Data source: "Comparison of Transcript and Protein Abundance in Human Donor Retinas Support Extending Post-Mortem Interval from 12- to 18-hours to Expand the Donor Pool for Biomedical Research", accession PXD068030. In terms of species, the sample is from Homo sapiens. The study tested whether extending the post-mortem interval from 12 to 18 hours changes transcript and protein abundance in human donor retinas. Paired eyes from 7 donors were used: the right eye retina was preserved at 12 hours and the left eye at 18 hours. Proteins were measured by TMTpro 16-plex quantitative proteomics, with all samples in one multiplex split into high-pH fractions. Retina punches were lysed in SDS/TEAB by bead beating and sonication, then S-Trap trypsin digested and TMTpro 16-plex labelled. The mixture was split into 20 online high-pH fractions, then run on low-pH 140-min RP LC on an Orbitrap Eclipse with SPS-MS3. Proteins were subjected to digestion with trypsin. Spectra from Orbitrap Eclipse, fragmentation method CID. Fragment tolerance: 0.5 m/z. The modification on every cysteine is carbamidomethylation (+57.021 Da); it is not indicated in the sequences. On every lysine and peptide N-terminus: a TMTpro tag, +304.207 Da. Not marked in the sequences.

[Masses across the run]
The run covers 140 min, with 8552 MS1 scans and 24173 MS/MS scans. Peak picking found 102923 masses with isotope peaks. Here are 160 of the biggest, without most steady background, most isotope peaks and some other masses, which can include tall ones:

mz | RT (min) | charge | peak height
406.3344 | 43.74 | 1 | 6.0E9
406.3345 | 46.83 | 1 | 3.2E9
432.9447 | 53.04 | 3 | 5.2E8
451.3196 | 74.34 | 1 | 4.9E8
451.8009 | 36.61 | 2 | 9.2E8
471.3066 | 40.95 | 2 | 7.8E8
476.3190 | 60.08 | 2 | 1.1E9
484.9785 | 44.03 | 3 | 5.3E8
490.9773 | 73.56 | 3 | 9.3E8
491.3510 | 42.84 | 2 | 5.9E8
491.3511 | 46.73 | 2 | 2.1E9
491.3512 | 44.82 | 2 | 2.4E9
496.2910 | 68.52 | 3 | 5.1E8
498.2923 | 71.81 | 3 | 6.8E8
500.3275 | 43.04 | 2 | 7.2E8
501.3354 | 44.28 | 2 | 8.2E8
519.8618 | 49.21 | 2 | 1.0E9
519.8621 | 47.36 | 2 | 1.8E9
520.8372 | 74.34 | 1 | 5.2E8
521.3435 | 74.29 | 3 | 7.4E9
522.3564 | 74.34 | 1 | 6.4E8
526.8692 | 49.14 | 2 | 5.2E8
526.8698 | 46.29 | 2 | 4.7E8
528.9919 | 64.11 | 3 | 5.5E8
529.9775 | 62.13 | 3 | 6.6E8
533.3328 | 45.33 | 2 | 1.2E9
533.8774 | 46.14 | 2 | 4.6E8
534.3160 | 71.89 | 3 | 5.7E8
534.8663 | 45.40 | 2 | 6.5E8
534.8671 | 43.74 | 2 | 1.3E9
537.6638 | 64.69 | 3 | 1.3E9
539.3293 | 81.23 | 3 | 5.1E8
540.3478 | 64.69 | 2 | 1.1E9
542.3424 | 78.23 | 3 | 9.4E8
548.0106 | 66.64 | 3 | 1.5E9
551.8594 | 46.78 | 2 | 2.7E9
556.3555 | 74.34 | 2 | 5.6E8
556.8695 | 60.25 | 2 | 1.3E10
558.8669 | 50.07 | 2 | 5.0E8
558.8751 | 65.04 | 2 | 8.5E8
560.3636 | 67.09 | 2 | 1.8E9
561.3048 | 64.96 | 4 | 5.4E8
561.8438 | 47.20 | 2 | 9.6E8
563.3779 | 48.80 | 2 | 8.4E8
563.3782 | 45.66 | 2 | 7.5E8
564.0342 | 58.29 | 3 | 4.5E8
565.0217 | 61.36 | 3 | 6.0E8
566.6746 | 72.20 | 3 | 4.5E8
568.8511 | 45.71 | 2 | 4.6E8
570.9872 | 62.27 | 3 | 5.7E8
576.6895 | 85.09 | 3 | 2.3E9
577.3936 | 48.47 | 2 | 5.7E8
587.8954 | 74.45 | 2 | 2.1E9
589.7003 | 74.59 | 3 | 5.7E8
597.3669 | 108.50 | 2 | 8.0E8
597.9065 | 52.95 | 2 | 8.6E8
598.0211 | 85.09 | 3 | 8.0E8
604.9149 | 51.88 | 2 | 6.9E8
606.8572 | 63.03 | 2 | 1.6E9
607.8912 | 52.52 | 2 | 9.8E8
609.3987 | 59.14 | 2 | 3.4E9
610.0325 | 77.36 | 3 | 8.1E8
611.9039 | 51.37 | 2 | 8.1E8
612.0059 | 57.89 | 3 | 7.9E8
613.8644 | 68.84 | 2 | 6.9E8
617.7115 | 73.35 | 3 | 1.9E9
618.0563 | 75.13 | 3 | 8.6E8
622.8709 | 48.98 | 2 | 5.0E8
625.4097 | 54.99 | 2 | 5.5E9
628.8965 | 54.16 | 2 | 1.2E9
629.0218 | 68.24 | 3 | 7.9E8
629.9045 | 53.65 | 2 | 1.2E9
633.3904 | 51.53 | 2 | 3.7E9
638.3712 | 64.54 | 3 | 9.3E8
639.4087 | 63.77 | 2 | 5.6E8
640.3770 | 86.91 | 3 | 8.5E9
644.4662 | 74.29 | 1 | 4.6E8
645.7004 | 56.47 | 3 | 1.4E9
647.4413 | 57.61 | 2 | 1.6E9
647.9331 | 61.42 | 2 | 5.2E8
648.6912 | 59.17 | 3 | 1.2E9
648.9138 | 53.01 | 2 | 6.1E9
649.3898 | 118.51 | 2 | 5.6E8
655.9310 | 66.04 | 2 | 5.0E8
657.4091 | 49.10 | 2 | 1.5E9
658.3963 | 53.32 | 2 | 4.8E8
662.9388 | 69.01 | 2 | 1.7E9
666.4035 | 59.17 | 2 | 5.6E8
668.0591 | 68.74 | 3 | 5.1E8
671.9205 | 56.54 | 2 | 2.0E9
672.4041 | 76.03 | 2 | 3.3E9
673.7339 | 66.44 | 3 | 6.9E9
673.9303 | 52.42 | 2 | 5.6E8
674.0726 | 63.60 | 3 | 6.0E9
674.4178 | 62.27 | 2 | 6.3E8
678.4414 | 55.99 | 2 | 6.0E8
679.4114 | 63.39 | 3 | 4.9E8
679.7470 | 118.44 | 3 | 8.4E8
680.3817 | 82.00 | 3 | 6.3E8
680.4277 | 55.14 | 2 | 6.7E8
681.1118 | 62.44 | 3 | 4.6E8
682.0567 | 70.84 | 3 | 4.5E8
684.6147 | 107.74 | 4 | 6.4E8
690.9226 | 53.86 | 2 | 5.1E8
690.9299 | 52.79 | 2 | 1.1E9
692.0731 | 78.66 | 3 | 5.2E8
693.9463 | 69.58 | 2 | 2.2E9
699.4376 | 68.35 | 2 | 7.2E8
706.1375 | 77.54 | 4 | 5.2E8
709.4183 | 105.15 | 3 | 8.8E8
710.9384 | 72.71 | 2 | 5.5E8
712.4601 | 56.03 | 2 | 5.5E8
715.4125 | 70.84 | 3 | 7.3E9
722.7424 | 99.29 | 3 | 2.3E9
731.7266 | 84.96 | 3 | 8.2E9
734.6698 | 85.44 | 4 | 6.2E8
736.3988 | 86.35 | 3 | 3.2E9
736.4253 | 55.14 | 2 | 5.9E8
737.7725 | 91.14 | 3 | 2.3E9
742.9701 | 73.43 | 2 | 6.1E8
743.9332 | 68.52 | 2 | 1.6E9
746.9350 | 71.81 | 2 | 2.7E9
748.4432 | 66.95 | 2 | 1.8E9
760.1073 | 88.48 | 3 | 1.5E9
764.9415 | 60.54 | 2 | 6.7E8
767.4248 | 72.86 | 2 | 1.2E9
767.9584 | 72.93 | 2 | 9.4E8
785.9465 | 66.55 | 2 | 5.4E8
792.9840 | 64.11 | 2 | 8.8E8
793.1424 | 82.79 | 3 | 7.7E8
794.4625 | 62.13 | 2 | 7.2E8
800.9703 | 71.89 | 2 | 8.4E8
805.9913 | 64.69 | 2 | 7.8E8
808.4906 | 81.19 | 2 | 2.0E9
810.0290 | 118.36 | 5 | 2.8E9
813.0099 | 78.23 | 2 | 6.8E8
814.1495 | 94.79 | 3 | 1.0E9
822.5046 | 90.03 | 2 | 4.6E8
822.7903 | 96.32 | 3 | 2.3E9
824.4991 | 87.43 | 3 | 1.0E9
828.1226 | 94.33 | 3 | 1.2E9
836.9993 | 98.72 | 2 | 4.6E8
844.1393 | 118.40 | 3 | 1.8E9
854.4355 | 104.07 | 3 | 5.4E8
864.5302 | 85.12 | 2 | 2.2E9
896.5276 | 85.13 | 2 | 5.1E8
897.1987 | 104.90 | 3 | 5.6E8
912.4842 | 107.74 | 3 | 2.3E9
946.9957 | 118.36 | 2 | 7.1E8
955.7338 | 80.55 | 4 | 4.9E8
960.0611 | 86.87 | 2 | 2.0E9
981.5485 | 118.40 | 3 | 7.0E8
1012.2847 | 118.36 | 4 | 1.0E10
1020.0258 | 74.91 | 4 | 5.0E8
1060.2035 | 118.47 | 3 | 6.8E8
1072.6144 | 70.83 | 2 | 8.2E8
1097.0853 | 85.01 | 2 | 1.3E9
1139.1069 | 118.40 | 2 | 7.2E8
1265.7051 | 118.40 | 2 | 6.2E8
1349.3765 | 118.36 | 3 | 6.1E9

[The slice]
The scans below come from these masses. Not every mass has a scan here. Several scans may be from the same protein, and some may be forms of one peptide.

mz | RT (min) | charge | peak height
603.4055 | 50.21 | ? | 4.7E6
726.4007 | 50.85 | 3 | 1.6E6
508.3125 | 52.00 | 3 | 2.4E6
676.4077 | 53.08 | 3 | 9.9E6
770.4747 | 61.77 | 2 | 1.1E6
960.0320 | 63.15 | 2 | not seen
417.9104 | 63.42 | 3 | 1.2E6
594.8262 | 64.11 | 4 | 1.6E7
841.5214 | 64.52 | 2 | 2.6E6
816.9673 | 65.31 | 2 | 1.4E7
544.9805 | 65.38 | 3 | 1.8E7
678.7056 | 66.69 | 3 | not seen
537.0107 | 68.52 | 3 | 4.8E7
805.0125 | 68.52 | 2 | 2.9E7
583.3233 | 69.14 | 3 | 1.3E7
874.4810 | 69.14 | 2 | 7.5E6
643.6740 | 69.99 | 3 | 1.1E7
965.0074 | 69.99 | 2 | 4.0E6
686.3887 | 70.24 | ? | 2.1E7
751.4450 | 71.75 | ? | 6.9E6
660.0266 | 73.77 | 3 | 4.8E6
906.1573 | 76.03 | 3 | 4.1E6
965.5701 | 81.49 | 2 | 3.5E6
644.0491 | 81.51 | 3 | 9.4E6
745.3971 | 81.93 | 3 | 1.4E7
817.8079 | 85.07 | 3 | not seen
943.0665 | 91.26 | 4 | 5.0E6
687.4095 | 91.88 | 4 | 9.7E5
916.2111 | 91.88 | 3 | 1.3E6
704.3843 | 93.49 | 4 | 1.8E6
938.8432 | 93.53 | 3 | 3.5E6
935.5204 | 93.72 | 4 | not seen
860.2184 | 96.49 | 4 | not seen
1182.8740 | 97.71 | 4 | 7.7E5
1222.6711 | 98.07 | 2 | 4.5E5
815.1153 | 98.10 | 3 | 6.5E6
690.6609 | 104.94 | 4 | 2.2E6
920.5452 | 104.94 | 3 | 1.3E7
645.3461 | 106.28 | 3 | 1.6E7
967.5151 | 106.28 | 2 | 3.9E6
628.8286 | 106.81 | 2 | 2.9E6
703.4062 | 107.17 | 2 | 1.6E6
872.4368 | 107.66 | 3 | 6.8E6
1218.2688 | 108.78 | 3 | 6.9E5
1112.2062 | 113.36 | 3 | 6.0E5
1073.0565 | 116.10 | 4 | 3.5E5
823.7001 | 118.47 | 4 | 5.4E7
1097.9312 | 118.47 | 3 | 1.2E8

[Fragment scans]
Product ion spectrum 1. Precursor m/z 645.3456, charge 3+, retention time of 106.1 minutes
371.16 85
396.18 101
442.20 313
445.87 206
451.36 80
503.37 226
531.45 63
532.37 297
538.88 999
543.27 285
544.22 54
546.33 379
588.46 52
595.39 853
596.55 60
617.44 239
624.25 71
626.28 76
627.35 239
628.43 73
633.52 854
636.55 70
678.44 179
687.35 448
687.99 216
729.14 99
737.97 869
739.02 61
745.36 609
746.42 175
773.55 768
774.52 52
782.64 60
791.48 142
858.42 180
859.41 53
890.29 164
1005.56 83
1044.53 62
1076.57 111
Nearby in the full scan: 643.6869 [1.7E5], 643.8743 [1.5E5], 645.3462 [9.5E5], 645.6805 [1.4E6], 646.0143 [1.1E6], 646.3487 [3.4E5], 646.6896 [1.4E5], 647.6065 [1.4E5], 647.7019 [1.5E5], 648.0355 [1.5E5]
Matched peaks:
- 371.16: y3
- 442.20: y4
- 543.27: y5
- 745.36: y7
- 858.42: y8
- 1044.53: y10
- 678.44: b3
- 791.48: b4
- 445.87: b5 2+
- 1005.56: b6
- 503.37: b6 2+
- 1076.57: b7
- 538.88: b7 2+
- 595.39: b8 2+
- 782.64: b12 2+
- 890.29: b14 2+
- 626.28: y6-H2O
- 627.35: y6-NH3
- 531.45: b2-H2O
- 687.35: b10-H2O 2+
- 737.97: b11-H2O 2+
- 773.55: b12-H2O 2+
- 544.22: y5 isotope
- 628.43: y6-NH3 isotope
- 746.42: y7 isotope
- 859.41: y8 isotope
Match: IMEIVDAITTTAQSH
Conf.: 0.99
Source protein: ATP-dependent 6-phosphofructokinase, muscle type (PFKM, P08237)

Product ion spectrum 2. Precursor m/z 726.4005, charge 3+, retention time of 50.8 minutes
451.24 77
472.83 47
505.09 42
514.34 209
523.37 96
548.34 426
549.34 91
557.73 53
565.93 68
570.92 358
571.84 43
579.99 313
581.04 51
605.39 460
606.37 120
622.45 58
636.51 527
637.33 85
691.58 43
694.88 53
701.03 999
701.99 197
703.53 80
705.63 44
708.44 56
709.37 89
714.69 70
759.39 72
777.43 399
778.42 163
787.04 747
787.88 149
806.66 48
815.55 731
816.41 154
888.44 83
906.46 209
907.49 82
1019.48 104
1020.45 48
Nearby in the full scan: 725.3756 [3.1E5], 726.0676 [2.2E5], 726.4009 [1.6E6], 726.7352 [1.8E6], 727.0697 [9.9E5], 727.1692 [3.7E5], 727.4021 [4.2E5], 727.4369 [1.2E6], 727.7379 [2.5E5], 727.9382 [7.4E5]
Matched peaks:
- 451.24: y1
- 548.34: y2
- 605.39: y3
- 777.43: y5
- 906.46: y6
- 1019.48: y7
- 472.83: b5 2+
- 523.37: b6 2+
- 579.99: b7 2+
- 636.51: b8 2+
- 701.03: b9 2+
- 787.04: b11 2+
- 815.55: b12 2+
- 759.39: y5-H2O
- 888.44: y6-H2O
- 570.92: b7-H2O 2+
- 549.34: y2 isotope
- 606.37: y3 isotope
- 778.42: y5 isotope
- 907.49: y6 isotope
- 1020.45: y7 isotope
Match: IHCTQTLLEGDGPK
Conf.: 0.99
Source protein: Cellular retinoic acid-binding protein 1 (CRABP1, P29762)

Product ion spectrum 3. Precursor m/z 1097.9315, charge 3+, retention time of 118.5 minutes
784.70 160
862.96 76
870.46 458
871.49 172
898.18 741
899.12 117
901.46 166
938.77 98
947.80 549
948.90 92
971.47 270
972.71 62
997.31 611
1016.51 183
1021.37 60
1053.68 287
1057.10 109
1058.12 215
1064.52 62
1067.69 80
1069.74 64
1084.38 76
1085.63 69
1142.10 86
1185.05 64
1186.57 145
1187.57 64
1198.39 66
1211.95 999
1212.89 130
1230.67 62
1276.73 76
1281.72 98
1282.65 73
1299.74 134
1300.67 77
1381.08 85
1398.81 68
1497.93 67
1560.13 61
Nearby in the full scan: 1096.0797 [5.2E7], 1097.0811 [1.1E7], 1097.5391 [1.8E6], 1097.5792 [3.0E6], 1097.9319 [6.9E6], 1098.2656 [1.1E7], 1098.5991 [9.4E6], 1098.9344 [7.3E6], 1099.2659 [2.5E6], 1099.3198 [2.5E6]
Matched peaks:
- 870.46: y7
- 971.47: y8
- 1186.57: y10
- 1299.74: y11
- 1398.81: y12
- 1497.93: y13
- 862.96: y15 2+
- 901.46: b6
- 1016.51: b7
- 1276.73: b9
- 898.18: b14 2+
- 947.80: b15 2+
- 997.31: b16 2+
- 1053.68: b17 2+
- 1211.95: b20 2+
- 1381.08: b23 2+
- 1281.72: y11-H2O
- 938.77: b15-H2O 2+
- 871.49: y7 isotope
- 1187.57: y10 isotope
- 1300.67: y11 isotope
Match: TGPLVEDFLSGFQVVVLTNTPLEDQLR
Conf.: 0.90
Source protein: Ubiquitin-like modifier-activating enzyme 1 (UBA1, P22314)

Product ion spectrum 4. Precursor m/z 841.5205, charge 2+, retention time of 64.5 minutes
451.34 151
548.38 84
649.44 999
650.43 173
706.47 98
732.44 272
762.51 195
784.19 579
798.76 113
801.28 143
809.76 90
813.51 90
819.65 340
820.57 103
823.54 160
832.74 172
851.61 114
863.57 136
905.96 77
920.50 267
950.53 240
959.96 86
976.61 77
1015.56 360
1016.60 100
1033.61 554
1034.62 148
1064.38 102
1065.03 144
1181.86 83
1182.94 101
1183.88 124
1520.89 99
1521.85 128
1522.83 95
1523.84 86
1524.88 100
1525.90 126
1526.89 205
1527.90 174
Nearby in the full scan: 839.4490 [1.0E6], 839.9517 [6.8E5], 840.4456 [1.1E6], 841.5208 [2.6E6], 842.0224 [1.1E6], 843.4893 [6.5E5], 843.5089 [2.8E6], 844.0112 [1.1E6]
Matched peaks:
- 451.34: y1
- 649.44: y3
- 762.51: y4
- 863.57: y5
- 976.61: y6
- 706.47: b4
- 819.65: b5
- 920.50: b6
- 1033.61: b7
- 1015.56: b7-H2O
- 832.74: p-H2O 2+
- 650.43: y3 isotope
- 820.57: b5 isotope
- 1034.62: b7 isotope
Match: SLSNLTLPTK
Conf.: 0.99
Source protein: MAP kinase-activating death domain protein (MADD, Q8WXG6)

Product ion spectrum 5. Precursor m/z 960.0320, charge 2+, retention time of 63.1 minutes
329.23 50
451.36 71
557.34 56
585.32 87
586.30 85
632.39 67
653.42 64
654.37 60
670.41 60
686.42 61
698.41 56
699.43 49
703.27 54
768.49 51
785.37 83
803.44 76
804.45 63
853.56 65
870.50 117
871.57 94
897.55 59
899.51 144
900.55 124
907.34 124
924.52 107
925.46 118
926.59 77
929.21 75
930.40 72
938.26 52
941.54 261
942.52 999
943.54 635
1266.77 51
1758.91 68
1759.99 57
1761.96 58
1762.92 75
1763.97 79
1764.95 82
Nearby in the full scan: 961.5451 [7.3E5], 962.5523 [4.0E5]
Matched peaks:
- 451.36: y1
- 653.42: y3
- 853.56: y5
- 1266.77: b8
- 925.46: a5
Match: CICSQLSLTTK
Conf.: 0.90
Source protein: Secernin-1 (SCRN1, Q12765)

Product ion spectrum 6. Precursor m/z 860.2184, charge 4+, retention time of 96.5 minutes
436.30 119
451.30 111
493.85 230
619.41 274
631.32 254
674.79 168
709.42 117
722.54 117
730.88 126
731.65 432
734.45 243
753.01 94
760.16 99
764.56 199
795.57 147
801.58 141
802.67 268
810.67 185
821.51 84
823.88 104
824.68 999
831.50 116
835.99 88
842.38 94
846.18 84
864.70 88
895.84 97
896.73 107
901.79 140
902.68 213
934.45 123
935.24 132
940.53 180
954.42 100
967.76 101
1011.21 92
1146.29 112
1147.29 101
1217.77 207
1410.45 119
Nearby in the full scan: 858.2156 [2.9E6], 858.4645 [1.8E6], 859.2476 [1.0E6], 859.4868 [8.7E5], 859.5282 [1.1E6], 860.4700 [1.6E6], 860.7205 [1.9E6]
Matched peaks:
- 451.30: y1
- 619.41: y3
- 734.45: y4
- 967.76: y11 2+
- 1011.21: y12 2+
- 760.16: y14 3+
- 753.01: b10 2+
- 801.58: b11 2+
- 1146.29: b14 2+
- 1410.45: b18 2+
Match: DYFGLLFQESPEQKNWLDPAK
Conf.: 0.90
Source protein: Band 4.1-like protein 2 (EPB41L2, O43491)

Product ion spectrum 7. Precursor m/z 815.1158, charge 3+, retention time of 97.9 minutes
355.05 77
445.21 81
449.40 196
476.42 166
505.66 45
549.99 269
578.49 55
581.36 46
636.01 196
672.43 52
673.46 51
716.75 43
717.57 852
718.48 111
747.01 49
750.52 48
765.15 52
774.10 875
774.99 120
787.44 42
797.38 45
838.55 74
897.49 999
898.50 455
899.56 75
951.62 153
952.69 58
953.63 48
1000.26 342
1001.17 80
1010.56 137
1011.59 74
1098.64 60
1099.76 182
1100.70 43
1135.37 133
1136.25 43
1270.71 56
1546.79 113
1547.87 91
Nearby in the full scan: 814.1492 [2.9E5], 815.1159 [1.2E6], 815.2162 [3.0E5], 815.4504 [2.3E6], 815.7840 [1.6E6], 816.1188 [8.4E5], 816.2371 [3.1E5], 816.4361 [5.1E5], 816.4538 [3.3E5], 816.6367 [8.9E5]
Matched peaks:
- 445.21: y4
- 672.43: y6
- 897.49: y8
- 449.40: y8 2+
- 1010.56: y9
- 505.66: y9 2+
- 747.01: y13 2+
- 838.55: b5
- 951.62: b6
- 476.42: b6 2+
- 1098.64: b7
- 549.99: b7 2+
- 1270.71: b9
- 717.57: b10 2+
- 1546.79: b11
- 774.10: b11 2+
- 1000.26: b15 2+
- 1099.76: b17 2+
- 1135.37: b18 2+
- 765.15: b11-H2O 2+
- 636.01: b9 2+ or y11-H2O 2+
- 898.50: y8 isotope
- 952.69: b6 isotope
- 1547.87: b11 isotope
Match: VSYALLFGDYLPQNIQAAR
Conf.: 0.90
Source protein: Protein sel-1 homolog 1 (SEL1L, Q9UBV2)

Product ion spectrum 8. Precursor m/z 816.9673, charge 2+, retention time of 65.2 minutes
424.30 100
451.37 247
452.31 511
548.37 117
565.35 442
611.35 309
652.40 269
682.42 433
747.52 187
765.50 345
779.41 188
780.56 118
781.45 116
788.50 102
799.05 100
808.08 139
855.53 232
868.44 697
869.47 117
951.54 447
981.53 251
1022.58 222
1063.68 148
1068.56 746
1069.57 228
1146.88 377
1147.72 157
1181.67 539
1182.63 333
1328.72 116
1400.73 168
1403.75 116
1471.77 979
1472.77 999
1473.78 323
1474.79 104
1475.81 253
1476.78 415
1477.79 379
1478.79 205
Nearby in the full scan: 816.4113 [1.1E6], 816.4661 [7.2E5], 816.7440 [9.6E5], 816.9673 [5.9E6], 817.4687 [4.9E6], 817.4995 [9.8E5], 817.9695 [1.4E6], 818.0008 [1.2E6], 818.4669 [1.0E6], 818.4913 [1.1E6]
Matched peaks:
- 451.37: y1
- 611.35: y2
- 682.42: y3
- 868.44: y5
- 981.53: y6
- 1068.56: y7
- 1181.67: y8
- 452.31: b1
- 565.35: b2
- 652.40: b3
- 765.50: b4
- 951.54: b6
- 1022.58: b7
- 548.37: b2-NH3
- 747.52: b4-H2O
- 424.30: a1
- 808.08: p-H2O 2+
- 869.47: y5 isotope
- 1069.57: y7 isotope
Match: FISLGEACK
Conf.: 0.99
Source protein: Complement C3 (C3, P01024)

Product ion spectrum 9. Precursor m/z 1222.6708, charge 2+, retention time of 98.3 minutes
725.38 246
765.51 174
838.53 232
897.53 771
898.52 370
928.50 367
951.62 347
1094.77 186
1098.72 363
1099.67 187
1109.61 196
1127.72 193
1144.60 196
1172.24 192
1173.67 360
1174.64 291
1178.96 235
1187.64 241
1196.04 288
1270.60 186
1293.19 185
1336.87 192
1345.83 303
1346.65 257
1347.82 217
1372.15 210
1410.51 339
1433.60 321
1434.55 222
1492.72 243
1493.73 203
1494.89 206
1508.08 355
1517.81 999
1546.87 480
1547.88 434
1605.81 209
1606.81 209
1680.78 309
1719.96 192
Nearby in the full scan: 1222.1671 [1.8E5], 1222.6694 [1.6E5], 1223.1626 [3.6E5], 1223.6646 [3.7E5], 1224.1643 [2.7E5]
Matched peaks:
- 897.53: y8
- 1173.67: y10
- 1345.83: y12
- 1492.72: y13
- 1605.81: y14
- 725.38: b4
- 838.53: b5
- 951.62: b6
- 1098.72: b7
- 1546.87: b11
- 1127.72: a8
- 1270.60: b9 or y11-H2O
- 898.52: y8 isotope
- 1099.67: b7 isotope
- 1174.64: y10 isotope
- 1346.65: y12 isotope
- 1493.73: y13 isotope
- 1547.88: b11 isotope
- 1606.81: y14 isotope
Match: VSYALLFGDYLPQNIQAAR selected as M+1
Conf.: 0.90
Source protein: Protein sel-1 homolog 1 (SEL1L, Q9UBV2)

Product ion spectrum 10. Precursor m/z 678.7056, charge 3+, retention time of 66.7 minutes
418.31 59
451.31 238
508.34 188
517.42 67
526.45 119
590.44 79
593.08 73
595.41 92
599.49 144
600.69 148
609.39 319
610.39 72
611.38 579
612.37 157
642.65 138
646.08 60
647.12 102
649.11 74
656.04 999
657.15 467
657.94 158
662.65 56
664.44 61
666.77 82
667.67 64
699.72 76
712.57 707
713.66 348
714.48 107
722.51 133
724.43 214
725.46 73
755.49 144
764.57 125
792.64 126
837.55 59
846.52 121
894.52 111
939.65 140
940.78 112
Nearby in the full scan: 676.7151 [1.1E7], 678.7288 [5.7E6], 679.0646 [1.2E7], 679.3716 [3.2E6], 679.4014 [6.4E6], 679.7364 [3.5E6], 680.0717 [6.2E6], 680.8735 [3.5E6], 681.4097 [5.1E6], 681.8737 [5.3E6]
Matched peaks:
- 451.31: y1
- 611.38: y2
- 724.43: y3
- 837.55: y4
- 599.49: b8 2+
- 656.04: b9 2+
- 712.57: b10 2+
- 792.64: b11 2+
- 526.45: b7-H2O 2+
- 590.44: b8-H2O 2+
- 647.12: b9-H2O 2+
- 595.41: a3
- 612.37: y2 isotope
- 725.46: y3 isotope
Match: SACLMTTQLICK
Conf.: 0.90
Source protein: Disco-interacting protein 2 homolog C (DIP2C, Q9Y2E4)

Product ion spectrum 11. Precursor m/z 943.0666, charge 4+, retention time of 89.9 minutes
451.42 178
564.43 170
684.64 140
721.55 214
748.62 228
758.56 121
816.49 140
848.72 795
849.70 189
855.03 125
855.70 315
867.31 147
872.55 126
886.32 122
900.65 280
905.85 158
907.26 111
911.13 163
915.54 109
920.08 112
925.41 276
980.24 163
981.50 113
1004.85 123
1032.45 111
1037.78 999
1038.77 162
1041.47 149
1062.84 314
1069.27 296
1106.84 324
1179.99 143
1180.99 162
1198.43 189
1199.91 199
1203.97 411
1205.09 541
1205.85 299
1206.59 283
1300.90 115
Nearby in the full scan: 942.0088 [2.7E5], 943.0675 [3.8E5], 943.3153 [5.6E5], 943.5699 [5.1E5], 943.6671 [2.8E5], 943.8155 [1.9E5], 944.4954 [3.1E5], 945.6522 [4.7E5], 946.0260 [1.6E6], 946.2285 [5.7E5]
Matched peaks:
- 451.42: y1
- 564.43: y2
- 1206.59: y8
- 848.72: y10 2+
- 748.62: y12 3+
- 1179.99: y13 2+
- 867.31: y16 3+
- 1004.85: y20 3+
- 758.56: b4
- 1041.47: b7
- 980.24: b13 2+
- 1037.78: b14 2+
- 925.41: b18 3+
Match: LNIIIVAEGAIDKN(+0.98)GKPITSEDIK
Conf.: 0.85
Source protein: ATP-dependent 6-phosphofructokinase, muscle type (PFKM, P08237)

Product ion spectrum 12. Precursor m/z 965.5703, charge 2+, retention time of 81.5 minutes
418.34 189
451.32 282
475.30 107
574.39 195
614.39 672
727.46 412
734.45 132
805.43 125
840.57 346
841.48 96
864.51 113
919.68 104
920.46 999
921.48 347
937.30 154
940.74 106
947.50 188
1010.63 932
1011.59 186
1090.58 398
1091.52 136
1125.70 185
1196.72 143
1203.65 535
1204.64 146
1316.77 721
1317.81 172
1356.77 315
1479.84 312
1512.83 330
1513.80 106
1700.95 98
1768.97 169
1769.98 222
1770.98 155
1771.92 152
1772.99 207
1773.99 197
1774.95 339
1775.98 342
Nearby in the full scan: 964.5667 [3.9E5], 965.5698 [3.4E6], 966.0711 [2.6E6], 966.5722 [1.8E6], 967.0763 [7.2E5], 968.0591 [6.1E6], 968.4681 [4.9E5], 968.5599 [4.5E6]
Matched peaks:
- 451.32: y1
- 614.39: y2
- 727.46: y3
- 840.57: y4
- 1010.63: y6
- 1125.70: y7
- 1196.72: y8
- 1356.77: y9
- 1512.83: y11
- 418.34: b1
- 475.30: b2
- 574.39: b3
- 734.45: b4
- 805.43: b5
- 920.46: b6
- 1090.58: b8
- 1203.65: b9
- 1316.77: b10
- 1479.84: b11
- 841.48: y4 isotope
- 921.48: b6 isotope
- 1011.59: y6 isotope
- 1091.52: b8 isotope
- 1204.64: b9 isotope
- 1317.81: b10 isotope
- 1513.80: y11 isotope
Match: LGVCAN(+0.98)GLLIYK
Conf.: 0.98
Source protein: Band 4.1-like protein 2 (EPB41L2, O43491)

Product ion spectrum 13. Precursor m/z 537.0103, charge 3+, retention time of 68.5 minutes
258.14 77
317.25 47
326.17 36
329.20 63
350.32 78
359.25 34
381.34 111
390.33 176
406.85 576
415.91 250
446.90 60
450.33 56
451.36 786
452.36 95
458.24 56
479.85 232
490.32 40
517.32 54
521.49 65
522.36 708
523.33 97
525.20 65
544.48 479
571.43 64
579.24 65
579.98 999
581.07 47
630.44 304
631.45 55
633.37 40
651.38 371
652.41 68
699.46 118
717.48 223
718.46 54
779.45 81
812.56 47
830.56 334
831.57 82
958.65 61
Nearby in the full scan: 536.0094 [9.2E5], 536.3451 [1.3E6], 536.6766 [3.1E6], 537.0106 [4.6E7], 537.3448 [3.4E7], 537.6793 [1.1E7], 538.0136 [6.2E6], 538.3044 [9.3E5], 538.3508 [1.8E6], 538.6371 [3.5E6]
Matched peaks:
- 451.36: y1
- 522.36: y2
- 651.38: y3
- 326.17: y3 2+
- 779.45: y4
- 390.33: y4 2+
- 446.90: y5 2+
- 490.32: y6 2+
- 517.32: b2
- 630.44: b3
- 717.48: b4
- 359.25: b4 2+
- 830.56: b5
- 415.91: b5 2+
- 958.65: b6
- 479.85: b6 2+
- 544.48: b7 2+
- 579.98: b8 2+
- 633.37: y3-H2O
- 381.34: y4-H2O 2+
- 699.46: b4-H2O
- 350.32: b4-H2O 2+
- 812.56: b5-H2O
- 406.85: b5-H2O 2+
- 452.36: y1 isotope
- 523.33: y2 isotope
- 631.45: b3 isotope
- 652.41: y3 isotope
- 718.46: b4 isotope
- 831.57: b5 isotope
Match: VLISLQEAK
Conf.: 0.99
Source protein: Complement C3 (C3, P01024)

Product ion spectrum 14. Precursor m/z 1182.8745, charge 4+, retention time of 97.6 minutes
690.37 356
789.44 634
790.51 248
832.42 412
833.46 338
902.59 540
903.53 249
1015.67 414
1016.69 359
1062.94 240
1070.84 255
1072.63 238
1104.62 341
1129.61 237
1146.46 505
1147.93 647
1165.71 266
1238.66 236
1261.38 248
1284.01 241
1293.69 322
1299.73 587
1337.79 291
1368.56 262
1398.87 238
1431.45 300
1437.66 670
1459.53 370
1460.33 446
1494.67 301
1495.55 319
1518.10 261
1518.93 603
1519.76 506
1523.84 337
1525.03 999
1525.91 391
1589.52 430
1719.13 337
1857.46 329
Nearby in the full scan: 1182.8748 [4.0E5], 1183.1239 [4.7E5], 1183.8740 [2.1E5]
Matched peaks:
- 832.42: y7
- 1494.67: y25 2+
- 690.37: b4
- 789.44: b5
- 902.59: b6
- 1015.67: b7
- 1072.63: b8
- 1129.61: b9
- 1293.69: b21 2+
- 1070.84: b27 3+
- 1104.62: b28 3+
- 1518.10: b39 3+
- 790.51: b5 isotope
- 903.53: b6 isotope
Match: SLANVILGGYGTTSTAGGKPMEISGTHTEINLDNAIDMIR selected as M+2
Conf.: 0.85
Source protein: NAD(P) transhydrogenase, mitochondrial (NNT, Q13423)

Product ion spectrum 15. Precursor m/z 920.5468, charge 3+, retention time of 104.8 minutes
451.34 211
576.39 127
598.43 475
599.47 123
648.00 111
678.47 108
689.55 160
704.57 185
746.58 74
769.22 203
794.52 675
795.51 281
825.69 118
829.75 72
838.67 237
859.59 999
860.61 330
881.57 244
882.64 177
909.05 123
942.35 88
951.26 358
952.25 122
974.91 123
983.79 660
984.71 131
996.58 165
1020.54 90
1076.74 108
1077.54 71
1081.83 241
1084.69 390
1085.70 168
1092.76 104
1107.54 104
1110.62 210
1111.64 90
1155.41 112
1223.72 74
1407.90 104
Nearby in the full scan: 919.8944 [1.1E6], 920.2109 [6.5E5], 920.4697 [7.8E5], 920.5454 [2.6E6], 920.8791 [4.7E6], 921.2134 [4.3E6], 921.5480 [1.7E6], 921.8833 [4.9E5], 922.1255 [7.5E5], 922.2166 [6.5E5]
Matched peaks:
- 451.34: y1
- 598.43: y2
- 794.52: y4
- 881.57: y5
- 996.58: y6
- 1110.62: y7
- 1223.72: y8
- 838.67: y12 2+
- 951.26: y14 2+
- 1092.76: y17 2+
- 576.39: b3
- 689.55: b4
- 746.58: b5
- 859.59: b6
- 1084.69: b8
- 648.00: b10 2+
- 1407.90: b11
- 704.57: b11 2+
- 769.22: b12 2+
- 825.69: b13 2+
- 983.79: b16 2+
- 1081.83: b18 2+
- 1155.41: b19 2+
- 829.75: y12-H2O 2+
- 599.47: y2 isotope
- 795.51: y4 isotope
- 860.61: b6 isotope
- 1085.70: b8 isotope
- 1111.64: y7 isotope
Match: SAILGLPQPLLELNDSPVFK
Conf.: 0.99
Source protein: Exportin-5 (XPO5, Q9HAV4)

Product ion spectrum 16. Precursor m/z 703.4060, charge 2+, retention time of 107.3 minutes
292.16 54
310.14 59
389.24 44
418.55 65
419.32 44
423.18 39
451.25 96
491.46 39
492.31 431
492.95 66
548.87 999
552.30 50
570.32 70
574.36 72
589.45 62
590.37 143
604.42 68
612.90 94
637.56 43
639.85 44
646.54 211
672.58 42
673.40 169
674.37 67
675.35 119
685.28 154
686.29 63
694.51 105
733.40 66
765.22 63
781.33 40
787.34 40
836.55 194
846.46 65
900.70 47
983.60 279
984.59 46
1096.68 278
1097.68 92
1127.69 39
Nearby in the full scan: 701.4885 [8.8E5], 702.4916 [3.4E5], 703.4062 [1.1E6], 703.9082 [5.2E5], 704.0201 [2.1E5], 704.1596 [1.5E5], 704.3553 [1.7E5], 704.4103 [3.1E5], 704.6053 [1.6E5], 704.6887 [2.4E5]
Matched peaks:
- 310.14: y2
- 423.18: y3
- 570.32: y4
- 733.40: y5
- 574.36: b3
- 673.40: b4
- 836.55: b5
- 983.60: b6
- 1096.68: b7
- 292.16: y2-H2O
- 552.30: y4-H2O
- 694.51: p-H2O 2+
- 674.37: b4 isotope
- 984.59: b6 isotope
- 1097.68: b7 isotope
Match: LGVVYFLQY
Conf.: 0.99
Source protein: Protein sel-1 homolog 1 (SEL1L, Q9UBV2)

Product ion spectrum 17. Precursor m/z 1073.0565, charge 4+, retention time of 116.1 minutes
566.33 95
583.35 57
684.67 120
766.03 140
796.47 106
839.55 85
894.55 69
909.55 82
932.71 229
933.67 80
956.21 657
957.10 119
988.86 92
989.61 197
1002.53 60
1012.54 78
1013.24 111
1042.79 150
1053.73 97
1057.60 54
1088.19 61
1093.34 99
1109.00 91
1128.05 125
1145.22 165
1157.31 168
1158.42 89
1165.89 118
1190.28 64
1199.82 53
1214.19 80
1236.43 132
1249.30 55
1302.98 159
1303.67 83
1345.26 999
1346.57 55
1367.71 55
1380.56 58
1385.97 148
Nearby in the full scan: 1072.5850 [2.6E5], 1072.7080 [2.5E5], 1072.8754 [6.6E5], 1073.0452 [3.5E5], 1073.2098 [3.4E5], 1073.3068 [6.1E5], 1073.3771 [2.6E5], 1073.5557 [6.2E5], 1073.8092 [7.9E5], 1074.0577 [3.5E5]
Matched peaks:
- 566.33: y2
- 796.47: y4
- 909.55: y5
- 956.21: y11 2+
- 1157.31: y14 2+
- 1249.30: y16 2+
- 1380.56: y18 2+
- 583.35: b2
- 1367.71: b8
- 839.55: b10 2+
- 988.86: b13 2+
- 1053.73: b14 2+
- 1190.28: b16 2+
- 1302.98: b18 2+
- 1236.43: y25 3+ or b7-H2O
Match: FMPIM(+15.99)QWLYFDALECLPEDKEVLTEDK
Conf.: 0.80
Also possible: FM(+15.99)PIMQWLYFDALECLPEDKEVLTEDK, probability 0.10
The peaks do not settle the modification site.
Source protein: Ubiquitin-like modifier-activating enzyme 1 (UBA1, P22314)

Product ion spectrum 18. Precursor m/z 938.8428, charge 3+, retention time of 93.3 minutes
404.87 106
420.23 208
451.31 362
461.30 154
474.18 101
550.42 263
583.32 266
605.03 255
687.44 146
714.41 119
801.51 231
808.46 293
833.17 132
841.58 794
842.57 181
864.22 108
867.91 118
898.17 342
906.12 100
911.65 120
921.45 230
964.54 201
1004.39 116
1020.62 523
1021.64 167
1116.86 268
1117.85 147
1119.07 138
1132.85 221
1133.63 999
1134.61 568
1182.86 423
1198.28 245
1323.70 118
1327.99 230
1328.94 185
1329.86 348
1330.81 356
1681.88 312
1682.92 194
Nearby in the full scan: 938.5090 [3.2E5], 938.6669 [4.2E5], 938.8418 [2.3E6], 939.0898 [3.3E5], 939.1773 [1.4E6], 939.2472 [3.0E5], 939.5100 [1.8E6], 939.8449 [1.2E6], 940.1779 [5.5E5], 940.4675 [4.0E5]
Matched peaks:
- 451.31: y1
- 550.42: y2
- 687.44: y3
- 801.51: y4
- 964.54: y5
- 605.03: y7 2+
- 1323.70: y8
- 1681.88: y11
- 841.58: y11 2+
- 898.17: y12 2+
- 1004.39: y14 2+
- 1116.86: y16 2+
- 1198.28: y17 2+
- 420.23: b1
- 583.32: b2
- 808.46: b4
- 404.87: b4 2+
- 921.45: b5
- 461.30: b5 2+
- 1020.62: b6
- 1133.63: b7
- 1182.86: b17 2+
- 1021.64: b6 isotope
- 1134.61: b7 isotope
- 1682.92: y11 isotope
Match: DYPQLVLPNFDMLYNHVK
Conf.: 0.99
Source protein: Exportin-5 (XPO5, Q9HAV4)

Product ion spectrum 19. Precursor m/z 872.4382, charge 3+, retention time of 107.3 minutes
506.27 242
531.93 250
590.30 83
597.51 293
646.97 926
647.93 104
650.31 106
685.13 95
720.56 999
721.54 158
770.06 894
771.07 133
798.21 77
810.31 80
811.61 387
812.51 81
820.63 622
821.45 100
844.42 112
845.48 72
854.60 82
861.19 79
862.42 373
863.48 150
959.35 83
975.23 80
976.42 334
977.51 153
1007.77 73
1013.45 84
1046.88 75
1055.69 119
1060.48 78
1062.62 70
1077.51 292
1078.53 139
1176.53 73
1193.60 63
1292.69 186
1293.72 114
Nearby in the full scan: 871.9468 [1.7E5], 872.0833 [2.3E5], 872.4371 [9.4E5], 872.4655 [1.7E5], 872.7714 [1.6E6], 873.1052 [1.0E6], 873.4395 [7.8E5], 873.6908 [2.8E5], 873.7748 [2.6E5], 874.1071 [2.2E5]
Matched peaks:
- 506.27: y4
- 650.31: y6
- 862.42: y8
- 976.42: y9
- 1077.51: y10
- 1176.53: y11
- 1013.45: y18 2+
- 590.30: b3
- 1062.62: b7
- 531.93: b7 2+
- 1193.60: b8
- 597.51: b8 2+
- 1292.69: b9
- 646.97: b9 2+
- 720.56: b10 2+
- 770.06: b11 2+
- 820.63: b12 2+
- 1055.69: b17 2+
- 844.42: y8-H2O
- 959.35: y9-NH3
- 1060.48: y10-NH3
- 811.61: b12-H2O 2+
- 863.48: y8 isotope
- 977.51: y9 isotope
- 1078.53: y10 isotope
- 1293.72: b9 isotope
Match: PGMPFDLMVFVTNPDGSPAYR
Conf.: 0.99
Source protein: Complement C3 (C3, P01024)

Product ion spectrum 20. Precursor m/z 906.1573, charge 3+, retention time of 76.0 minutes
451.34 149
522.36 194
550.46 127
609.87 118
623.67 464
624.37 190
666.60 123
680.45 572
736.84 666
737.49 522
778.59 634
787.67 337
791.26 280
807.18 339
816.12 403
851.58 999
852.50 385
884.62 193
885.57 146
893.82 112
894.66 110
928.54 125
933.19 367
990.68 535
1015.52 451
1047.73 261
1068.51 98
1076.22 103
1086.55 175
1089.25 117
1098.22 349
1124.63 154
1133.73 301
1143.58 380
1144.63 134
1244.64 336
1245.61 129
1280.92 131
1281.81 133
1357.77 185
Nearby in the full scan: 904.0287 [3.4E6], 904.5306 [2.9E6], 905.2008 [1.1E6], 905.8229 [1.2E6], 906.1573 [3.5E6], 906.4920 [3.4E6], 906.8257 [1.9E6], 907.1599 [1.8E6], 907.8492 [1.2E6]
Matched peaks:
- 451.34: y1
- 522.36: y2
- 737.49: y4
- 852.50: y5
- 1015.52: y6
- 1086.55: y7
- 1143.58: y8
- 1244.64: y9
- 1357.77: y10
- 928.54: b5
- 550.46: b7 2+
- 680.45: b9 2+
- 736.84: b10 2+
- 787.67: b11 2+
- 816.12: b12 2+
- 851.58: b13 2+
- 933.19: b14 2+
- 990.68: b15 2+
- 1047.73: b16 2+
- 1098.22: b17 2+
- 1133.73: b18 2+
- 778.59: b11-H2O 2+
- 807.18: b12-H2O 2+
- 1089.25: b17-H2O 2+
- 1068.51: y17 2+ or y7-H2O
- 1144.63: y8 isotope
- 1245.61: y9 isotope
Match: FEPIHGNFLLTGAYDNTAK
Conf.: 0.99
Source protein: U4/U6 small nuclear ribonucleoprotein Prp4 (PRPF4, O43172)

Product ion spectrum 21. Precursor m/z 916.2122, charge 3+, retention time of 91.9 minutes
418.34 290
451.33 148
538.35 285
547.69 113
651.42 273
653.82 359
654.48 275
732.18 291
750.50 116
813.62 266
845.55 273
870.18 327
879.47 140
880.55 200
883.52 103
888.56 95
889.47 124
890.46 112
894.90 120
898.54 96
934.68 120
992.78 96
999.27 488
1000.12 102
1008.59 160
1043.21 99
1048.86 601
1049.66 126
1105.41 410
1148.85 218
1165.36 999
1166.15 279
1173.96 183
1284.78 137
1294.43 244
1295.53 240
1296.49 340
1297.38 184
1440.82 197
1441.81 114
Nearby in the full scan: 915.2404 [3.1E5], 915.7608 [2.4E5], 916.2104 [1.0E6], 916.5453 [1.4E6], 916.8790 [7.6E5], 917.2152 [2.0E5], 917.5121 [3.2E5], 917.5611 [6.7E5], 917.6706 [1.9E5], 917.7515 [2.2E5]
Matched peaks:
- 451.33: y1
- 538.35: y2
- 651.42: y3
- 750.50: y4
- 879.47: y5
- 1008.59: y6
- 1284.78: y8
- 1440.82: y10
- 1043.21: y13 2+
- 1165.36: y15 2+
- 418.34: b1
- 653.82: b6 2+
- 732.18: b8 2+
- 813.62: b9 2+
- 870.18: b10 2+
- 934.68: b11 2+
- 999.27: b12 2+
- 1048.86: b13 2+
- 1105.41: b14 2+
- 1148.85: b15 2+
- 1441.81: y10 isotope
Match: IPFKPDGVYIEEVLSK
Conf.: 0.99
Source protein: Opioid growth factor receptor-like protein 1 (OGFRL1, Q5TC84)

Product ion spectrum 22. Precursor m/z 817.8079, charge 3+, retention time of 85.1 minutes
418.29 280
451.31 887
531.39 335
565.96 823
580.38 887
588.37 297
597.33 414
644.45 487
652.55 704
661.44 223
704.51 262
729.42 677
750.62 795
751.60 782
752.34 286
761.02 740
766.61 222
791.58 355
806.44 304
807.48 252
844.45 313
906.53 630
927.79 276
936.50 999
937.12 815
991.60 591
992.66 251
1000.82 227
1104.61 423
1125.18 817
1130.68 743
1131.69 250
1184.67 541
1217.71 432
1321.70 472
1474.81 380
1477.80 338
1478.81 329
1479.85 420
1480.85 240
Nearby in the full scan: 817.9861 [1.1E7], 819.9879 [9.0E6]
Matched peaks:
- 451.31: y1
- 580.38: y2
- 1130.68: y7
- 565.96: y7 2+
- 597.33: b9 2+
- 1321.70: b10
- 661.44: b10 2+
- 766.61: b12 2+
- 936.50: b15 2+
- 1000.82: b16 2+
- 588.37: b9-H2O 2+
- 652.55: b10-H2O 2+
- 927.79: b15-H2O 2+
- 1131.69: y7 isotope
Match: ALASMSLNTQPILNLEK
Conf.: 0.90
Source protein: MAP kinase-activating death domain protein (MADD, Q8WXG6)

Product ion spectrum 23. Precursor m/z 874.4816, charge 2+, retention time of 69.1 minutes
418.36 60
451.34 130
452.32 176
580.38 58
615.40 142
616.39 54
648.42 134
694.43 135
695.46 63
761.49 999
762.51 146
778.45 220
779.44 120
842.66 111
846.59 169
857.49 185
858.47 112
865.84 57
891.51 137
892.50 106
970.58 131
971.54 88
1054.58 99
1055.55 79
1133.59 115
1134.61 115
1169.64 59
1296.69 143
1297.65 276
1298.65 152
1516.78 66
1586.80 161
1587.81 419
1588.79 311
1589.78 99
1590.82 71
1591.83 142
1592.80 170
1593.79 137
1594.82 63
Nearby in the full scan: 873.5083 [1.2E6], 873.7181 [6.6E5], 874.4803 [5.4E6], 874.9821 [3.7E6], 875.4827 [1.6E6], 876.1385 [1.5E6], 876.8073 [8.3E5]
Matched peaks:
- 451.34: y1
- 580.38: y2
- 694.43: y3
- 857.49: y4
- 970.58: y5
- 1133.59: y6
- 1296.69: y7
- 452.32: b1
- 615.40: b2
- 778.45: b3
- 891.51: b4
- 1054.58: b5
- 1297.65: b7
- 616.39: b2 isotope
- 695.46: y3 isotope
- 779.44: b3 isotope
- 858.47: y4 isotope
- 971.54: y5 isotope
- 1055.55: b5 isotope
- 1298.65: b7 isotope
Match: FYYIYNEK
Conf.: 0.99
Source protein: Complement C3 (C3, P01024)

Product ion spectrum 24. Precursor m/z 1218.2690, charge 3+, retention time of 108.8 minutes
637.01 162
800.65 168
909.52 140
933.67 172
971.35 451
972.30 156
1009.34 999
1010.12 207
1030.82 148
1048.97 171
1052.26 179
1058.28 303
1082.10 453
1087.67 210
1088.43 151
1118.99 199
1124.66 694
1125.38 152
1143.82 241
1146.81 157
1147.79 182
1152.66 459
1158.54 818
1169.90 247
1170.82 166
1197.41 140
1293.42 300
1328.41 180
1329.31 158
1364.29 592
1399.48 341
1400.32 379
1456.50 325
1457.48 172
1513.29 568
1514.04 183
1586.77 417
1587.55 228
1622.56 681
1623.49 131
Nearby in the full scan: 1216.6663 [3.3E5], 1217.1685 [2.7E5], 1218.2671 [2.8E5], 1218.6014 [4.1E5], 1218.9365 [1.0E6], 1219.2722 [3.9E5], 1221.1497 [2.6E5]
Matched peaks:
- 909.52: b5
- 637.01: b8 2+
- 800.65: b11 2+
- 1030.82: b15 2+
- 1169.90: b17 2+
- 1328.41: b20 2+
- 1399.48: b22 2+
- 1456.50: b23 2+
- 971.35: b23 3+
- 1586.77: b25 2+
- 1058.28: b25 3+
- 1124.66: b27 3+
Match: CPHPLTFDVNNPLHLDYVM(+15.99)AAANLFAQTY
Conf.: 0.70
Source protein: Ubiquitin-like modifier-activating enzyme 1 (UBA1, P22314), if the peptide is right

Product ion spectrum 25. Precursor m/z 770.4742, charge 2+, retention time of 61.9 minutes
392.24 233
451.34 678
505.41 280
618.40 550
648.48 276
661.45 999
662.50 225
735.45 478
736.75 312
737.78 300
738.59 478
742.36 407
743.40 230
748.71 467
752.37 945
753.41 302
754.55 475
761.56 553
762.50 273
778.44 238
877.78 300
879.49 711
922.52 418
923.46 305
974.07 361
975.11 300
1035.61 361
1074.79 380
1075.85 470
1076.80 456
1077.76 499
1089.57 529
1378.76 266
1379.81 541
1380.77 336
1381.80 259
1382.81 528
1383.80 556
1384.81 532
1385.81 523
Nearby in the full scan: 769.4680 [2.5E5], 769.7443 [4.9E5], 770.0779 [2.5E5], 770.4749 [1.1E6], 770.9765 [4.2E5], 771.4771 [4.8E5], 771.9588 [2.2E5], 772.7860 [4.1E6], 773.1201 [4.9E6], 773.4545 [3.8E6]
Matched peaks:
- 451.34: y1
- 661.45: y3
- 762.50: y4
- 922.52: y5
- 1035.61: y6
- 392.24: b1
- 505.41: b2
- 618.40: b3
- 778.44: b4
- 879.49: b5
- 1089.57: b7
- 761.56: p-H2O 2+
- 662.50: y3 isotope
- 923.46: y5 isotope
Match: SLLCTPIK
Conf.: 0.99
Source protein: cGMP-specific 3',5'-cyclic phosphodiesterase (PDE5A, O76074)

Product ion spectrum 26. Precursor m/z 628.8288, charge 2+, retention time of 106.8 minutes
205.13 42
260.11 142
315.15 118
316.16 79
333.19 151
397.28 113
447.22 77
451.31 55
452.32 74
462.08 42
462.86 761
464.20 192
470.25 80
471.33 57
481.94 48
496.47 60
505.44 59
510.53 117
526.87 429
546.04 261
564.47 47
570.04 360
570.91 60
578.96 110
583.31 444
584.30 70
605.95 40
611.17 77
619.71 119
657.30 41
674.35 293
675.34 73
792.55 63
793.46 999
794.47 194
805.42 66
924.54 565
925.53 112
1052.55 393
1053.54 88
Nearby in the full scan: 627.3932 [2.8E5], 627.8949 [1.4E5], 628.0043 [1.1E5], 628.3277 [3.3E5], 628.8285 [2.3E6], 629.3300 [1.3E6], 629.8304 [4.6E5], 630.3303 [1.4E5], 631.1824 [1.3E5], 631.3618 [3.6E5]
Matched peaks:
- 205.13: y1
- 333.19: y2
- 464.20: y3
- 674.35: y5
- 805.42: y6
- 452.32: b1
- 583.31: b2
- 793.46: b4
- 924.54: b5
- 1052.55: b6
- 315.15: y2-H2O
- 447.22: y3-NH3
- 657.30: y5-NH3
- 619.71: p-H2O 2+
- 584.30: b2 isotope
- 675.34: y5 isotope
- 794.47: b4 isotope
- 925.53: b5 isotope
- 1053.54: b6 isotope
Match: FMPIMQW
Conf.: 0.99
Source protein: Ubiquitin-like modifier-activating enzyme 1 (UBA1, P22314)

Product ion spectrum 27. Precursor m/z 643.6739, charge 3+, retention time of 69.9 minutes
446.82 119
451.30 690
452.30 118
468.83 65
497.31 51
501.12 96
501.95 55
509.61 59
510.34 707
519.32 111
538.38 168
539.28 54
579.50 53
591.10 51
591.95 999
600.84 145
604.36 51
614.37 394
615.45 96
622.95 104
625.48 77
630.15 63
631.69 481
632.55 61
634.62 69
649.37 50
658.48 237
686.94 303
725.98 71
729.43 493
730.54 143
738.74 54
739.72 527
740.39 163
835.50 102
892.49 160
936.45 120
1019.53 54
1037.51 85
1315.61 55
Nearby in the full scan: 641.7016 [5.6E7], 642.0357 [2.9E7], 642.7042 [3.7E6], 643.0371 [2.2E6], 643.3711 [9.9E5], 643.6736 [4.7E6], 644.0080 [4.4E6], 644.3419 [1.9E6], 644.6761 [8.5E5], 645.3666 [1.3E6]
Matched peaks:
- 451.30: y1
- 614.37: y2
- 729.43: y3
- 892.49: y4
- 446.82: y4 2+
- 497.31: y5 2+
- 604.36: b2
- 835.50: b4
- 936.45: b5
- 468.83: b5 2+
- 1037.51: b6
- 519.32: b6 2+
- 600.84: b7 2+
- 1315.61: b8
- 658.48: b8 2+
- 739.72: b9 2+
- 1019.53: b6-H2O
- 510.34: b6-H2O 2+
- 591.95: b7-H2O 2+
- 649.37: b8-H2O 2+
- 452.30: y1 isotope
- 615.45: y2 isotope
- 730.54: y3 isotope
Match: LWCATTYDYK
Conf.: 0.99
Source protein: Protein sel-1 homolog 1 (SEL1L, Q9UBV2)

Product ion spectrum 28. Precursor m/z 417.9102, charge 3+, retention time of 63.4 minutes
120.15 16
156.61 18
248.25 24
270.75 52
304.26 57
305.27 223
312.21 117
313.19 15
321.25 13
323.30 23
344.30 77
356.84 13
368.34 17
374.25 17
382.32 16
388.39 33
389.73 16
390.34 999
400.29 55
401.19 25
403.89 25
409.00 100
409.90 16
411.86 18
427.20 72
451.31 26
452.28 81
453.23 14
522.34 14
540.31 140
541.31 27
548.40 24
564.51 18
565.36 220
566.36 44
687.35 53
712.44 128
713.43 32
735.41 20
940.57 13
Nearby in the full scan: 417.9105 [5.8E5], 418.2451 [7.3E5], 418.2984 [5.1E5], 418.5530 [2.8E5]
Matched peaks:
- 312.21: y2
- 427.20: y3
- 540.31: y4
- 270.75: y4 2+
- 687.35: y5
- 344.30: y5 2+
- 452.28: b1
- 565.36: b2
- 712.44: b3
- 940.57: b5
- 453.23: b1 isotope
- 541.31: y4 isotope
- 566.36: b2 isotope
- 713.43: b3 isotope
Match: FLFLDHR
Conf.: 0.99
Source protein: Circadian locomoter output cycles protein kaput (CLOCK, O15516) (or a close relative)

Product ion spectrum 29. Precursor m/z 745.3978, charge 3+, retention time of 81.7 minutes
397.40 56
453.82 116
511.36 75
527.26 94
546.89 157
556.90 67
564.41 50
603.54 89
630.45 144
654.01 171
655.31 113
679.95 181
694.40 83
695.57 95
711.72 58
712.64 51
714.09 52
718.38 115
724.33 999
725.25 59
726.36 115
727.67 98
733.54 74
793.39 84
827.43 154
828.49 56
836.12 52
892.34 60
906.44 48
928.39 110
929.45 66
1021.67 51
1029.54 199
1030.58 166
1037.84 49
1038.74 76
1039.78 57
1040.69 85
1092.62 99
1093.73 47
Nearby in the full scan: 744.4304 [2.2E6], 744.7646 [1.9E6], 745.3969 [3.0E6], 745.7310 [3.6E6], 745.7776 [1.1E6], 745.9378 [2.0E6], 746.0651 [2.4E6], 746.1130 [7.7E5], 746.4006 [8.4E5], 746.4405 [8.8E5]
Matched peaks:
- 527.26: y4
- 655.31: y5
- 726.36: y6
- 827.43: y7
- 928.39: y8
- 1029.54: y9
- 694.40: b3
- 793.39: b4
- 906.44: b5
- 453.82: b5 2+
- 1092.62: b7
- 546.89: b7 2+
- 603.54: b8 2+
- 654.01: b9 2+
- 695.57: b10-H2O 2+
- 828.49: y7 isotope
- 929.45: y8 isotope
- 1093.73: b7 isotope
Match: IM(+15.99)EVIDAITTTAQSHQR
Conf.: 0.75
Also possible: IM(+15.99)EIVDAITTTAQSHQR, probability 0.10
Different peptides fit this precursor.

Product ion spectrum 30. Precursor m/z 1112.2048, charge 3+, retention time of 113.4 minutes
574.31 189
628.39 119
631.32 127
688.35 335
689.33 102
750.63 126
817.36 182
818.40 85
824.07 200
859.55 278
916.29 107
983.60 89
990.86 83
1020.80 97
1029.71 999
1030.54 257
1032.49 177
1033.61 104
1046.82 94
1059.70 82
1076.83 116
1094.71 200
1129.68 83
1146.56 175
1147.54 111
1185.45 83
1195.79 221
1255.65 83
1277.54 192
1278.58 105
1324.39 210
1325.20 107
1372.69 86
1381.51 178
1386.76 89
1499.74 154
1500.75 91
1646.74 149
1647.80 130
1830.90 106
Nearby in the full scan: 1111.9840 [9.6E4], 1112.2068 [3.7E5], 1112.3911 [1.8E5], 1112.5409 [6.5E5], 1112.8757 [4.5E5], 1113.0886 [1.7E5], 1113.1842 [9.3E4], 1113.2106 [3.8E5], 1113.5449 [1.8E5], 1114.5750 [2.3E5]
Matched peaks:
- 574.31: y5
- 631.32: y6
- 688.35: y7
- 817.36: y8
- 1032.49: y10
- 1146.56: y11
- 1277.54: y12
- 983.60: b6
- 1255.65: b9
- 628.39: b9 2+
- 1499.74: b11
- 1646.74: b12
- 824.07: b12 2+
- 859.55: b13 2+
- 1830.90: b14
- 916.29: b14 2+
- 1029.71: b16 2+
- 1195.79: b19 2+
- 1324.39: b21 2+
- 1381.51: b23 2+
- 1020.80: b16-H2O 2+
- 1386.76: y26 2+ or b10
- 689.33: y7 isotope
- 1033.61: y10 isotope
- 1147.54: y11 isotope
- 1278.58: y12 isotope
- 1500.75: b11 isotope
- 1647.80: b12 isotope
Match: EEATTFSNAMLFALNIMNSQEGGPSSQR
Conf.: 0.90
Source protein: Ena/VASP-like protein (EVL, Q9UI08)

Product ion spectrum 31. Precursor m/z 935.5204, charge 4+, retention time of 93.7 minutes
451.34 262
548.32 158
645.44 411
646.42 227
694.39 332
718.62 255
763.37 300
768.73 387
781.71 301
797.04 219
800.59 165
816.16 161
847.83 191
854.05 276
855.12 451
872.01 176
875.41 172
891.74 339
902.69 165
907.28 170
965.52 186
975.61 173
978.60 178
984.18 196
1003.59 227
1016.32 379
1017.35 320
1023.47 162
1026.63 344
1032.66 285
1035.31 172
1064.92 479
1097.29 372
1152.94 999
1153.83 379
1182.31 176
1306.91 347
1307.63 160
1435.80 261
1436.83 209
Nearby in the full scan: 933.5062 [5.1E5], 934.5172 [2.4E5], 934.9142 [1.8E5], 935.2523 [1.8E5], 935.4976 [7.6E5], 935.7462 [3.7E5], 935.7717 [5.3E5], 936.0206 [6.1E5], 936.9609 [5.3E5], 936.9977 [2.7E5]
Matched peaks:
- 451.34: y1
- 694.39: y4
- 1435.80: y11
- 1016.32: y13 2+
- 797.04: y16 3+
- 1023.47: b8
- 781.71: b13 2+
- 855.12: b14 2+
- 1152.94: b16 2+
- 902.69: y6-H2O
- 718.62: b5 or y11 2+
- 1436.83: y11 isotope
Match: SLGVGYAAVDNPIFYKPN(+0.98)TAMLLGDAK
Conf.: 0.65
Also possible: SLGVGYAAVDN(+0.98)PIFYKPNTAMLLGDAK, probability 0.05
The peaks do not settle the modification site.
Source protein: NAD(P) transhydrogenase, mitochondrial (NNT, Q13423), if the peptide is right

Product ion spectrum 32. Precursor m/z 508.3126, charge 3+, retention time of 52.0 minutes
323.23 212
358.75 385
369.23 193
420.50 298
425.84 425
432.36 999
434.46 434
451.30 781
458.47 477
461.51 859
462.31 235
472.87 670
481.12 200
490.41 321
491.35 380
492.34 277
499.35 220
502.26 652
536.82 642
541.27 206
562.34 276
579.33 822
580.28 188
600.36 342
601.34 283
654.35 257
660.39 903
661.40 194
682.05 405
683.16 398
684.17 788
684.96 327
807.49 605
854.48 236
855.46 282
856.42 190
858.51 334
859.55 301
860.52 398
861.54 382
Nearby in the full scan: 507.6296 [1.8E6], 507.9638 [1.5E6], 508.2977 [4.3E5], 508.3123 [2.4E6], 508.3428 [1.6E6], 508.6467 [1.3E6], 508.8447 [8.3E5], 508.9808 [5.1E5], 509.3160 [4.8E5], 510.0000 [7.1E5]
Matched peaks:
- 451.30: y1
- 579.33: y2
- 432.36: y4 2+
- 369.23: y6 3+
- 660.39: b3
- 807.49: b4
- 472.87: b5 2+
- 536.82: b6 2+
- 562.34: y2-NH3
- 502.26: p-H2O 3+
- 580.28: y2 isotope
- 661.40: b3 isotope
Match: ILEFHQK
Conf.: 0.95
Source protein: FERM, ARHGEF and pleckstrin domain-containing protein 2 (FARP2, O94887)

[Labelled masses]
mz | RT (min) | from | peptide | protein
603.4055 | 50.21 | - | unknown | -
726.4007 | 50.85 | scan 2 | IHCTQTLLEGDGPK | CRABP1
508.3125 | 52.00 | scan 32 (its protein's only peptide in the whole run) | ILEFHQK | FARP2 (rests on one peptide)
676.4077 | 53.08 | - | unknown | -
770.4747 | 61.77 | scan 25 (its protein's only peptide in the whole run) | SLLCTPIK | PDE5A (rests on one peptide)
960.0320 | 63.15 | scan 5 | CICSQLSLTTK | SCRN1
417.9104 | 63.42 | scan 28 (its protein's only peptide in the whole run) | FLFLDHR | CLOCK (or a close relative) (rests on one peptide)
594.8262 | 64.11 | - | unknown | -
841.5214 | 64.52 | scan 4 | SLSNLTLPTK | MADD
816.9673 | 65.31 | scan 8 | FISLGEACK | C3
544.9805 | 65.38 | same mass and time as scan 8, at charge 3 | FISLGEACK | C3
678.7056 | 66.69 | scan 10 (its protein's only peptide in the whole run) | SACLMTTQLICK | DIP2C (rests on one peptide)
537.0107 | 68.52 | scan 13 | VLISLQEAK | C3
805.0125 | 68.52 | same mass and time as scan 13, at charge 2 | VLISLQEAK | C3
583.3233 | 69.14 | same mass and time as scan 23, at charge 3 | FYYIYNEK | C3
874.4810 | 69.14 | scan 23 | FYYIYNEK | C3
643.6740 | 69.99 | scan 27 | LWCATTYDYK | SEL1L
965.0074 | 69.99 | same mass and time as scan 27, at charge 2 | LWCATTYDYK | SEL1L
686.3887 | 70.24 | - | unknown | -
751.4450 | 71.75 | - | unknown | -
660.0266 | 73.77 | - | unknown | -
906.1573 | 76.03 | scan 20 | FEPIHGNFLLTGAYDNTAK | PRPF4
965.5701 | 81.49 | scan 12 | LGVCAN(+0.98)GLLIYK | EPB41L2
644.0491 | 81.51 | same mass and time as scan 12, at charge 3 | LGVCAN(+0.98)GLLIYK | EPB41L2
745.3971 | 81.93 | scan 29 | IM(+15.99)EVIDAITTTAQSHQR (uncertain) | -
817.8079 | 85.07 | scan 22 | ALASMSLNTQPILNLEK | MADD
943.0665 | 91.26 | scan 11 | LNIIIVAEGAIDKN(+0.98)GKPITSEDIK | PFKM
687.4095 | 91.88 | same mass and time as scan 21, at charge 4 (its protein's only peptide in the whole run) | IPFKPDGVYIEEVLSK | OGFRL1 (rests on one peptide)
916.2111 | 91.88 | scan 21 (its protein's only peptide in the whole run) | IPFKPDGVYIEEVLSK | OGFRL1 (rests on one peptide)
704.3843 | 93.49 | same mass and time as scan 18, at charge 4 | DYPQLVLPNFDMLYNHVK | XPO5
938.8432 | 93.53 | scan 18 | DYPQLVLPNFDMLYNHVK | XPO5
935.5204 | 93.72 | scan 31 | SLGVGYAAVDNPIFYKPN(+0.98)TAMLLGDAK (uncertain) | NNT, if the peptide is right
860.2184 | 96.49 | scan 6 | DYFGLLFQESPEQKNWLDPAK | EPB41L2
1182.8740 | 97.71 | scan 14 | SLANVILGGYGTTSTAGGKPMEISGTHTEINLDNAIDMIR selected as M+2 | NNT
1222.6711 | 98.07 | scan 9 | VSYALLFGDYLPQNIQAAR selected as M+1 | SEL1L
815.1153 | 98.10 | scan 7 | VSYALLFGDYLPQNIQAAR | SEL1L
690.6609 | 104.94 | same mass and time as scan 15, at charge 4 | SAILGLPQPLLELNDSPVFK | XPO5
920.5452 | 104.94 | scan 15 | SAILGLPQPLLELNDSPVFK | XPO5
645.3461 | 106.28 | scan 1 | IMEIVDAITTTAQSH | PFKM
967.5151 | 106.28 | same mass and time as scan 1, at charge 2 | IMEIVDAITTTAQSH | PFKM
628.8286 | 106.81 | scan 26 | FMPIMQW | UBA1
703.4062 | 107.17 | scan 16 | LGVVYFLQY | SEL1L
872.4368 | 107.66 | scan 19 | PGMPFDLMVFVTNPDGSPAYR | C3
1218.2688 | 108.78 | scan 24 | CPHPLTFDVNNPLHLDYVM(+15.99)AAANLFAQTY (uncertain) | UBA1, if the peptide is right
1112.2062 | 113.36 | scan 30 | EEATTFSNAMLFALNIMNSQEGGPSSQR | EVL
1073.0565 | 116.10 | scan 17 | FMPIM(+15.99)QWLYFDALECLPEDKEVLTEDK (site uncertain) | UBA1
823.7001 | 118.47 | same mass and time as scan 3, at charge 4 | TGPLVEDFLSGFQVVVLTNTPLEDQLR | UBA1
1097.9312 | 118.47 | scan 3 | TGPLVEDFLSGFQVVVLTNTPLEDQLR | UBA1

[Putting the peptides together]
- Scans 1 and 11: 2 peptides of ATP-dependent 6-phosphofructokinase, muscle type (PFKM, P08237). These scans cover residues 185-199 and 257-280 of its 780 residues.
- Scans 3, 17 and 26: 3 peptides of Ubiquitin-like modifier-activating enzyme 1 (UBA1, P22314). These scans cover residues 148-174 and 417-443 of its 1058 residues. Scan 24 may belong here too.
- Scans 4 and 22: 2 peptides of MAP kinase-activating death domain protein (MADD, Q8WXG6). These scans cover residues 431-447 and 862-871 of its 1647 residues.
- Scans 6 and 12: 2 peptides of Band 4.1-like protein 2 (EPB41L2, O43491). These scans cover residues 257-277 and 421-432 of its 1005 residues.
- Scans 7, 9, 16 and 27: 3 peptides of Protein sel-1 homolog 1 (SEL1L, Q9UBV2). These scans cover residues 151-160, 225-243 and 712-720 of its 794 residues.
- Scans 8, 13, 19 and 23: 4 peptides of Complement C3 (C3, P01024). These scans cover residues 242-249, 366-386, 713-721 and 1147-1155 of its 1663 residues.
- Scans 15 and 18: 2 peptides of Exportin-5 (XPO5, Q9HAV4). These scans cover residues 614-631 and 811-830 of its 1204 residues.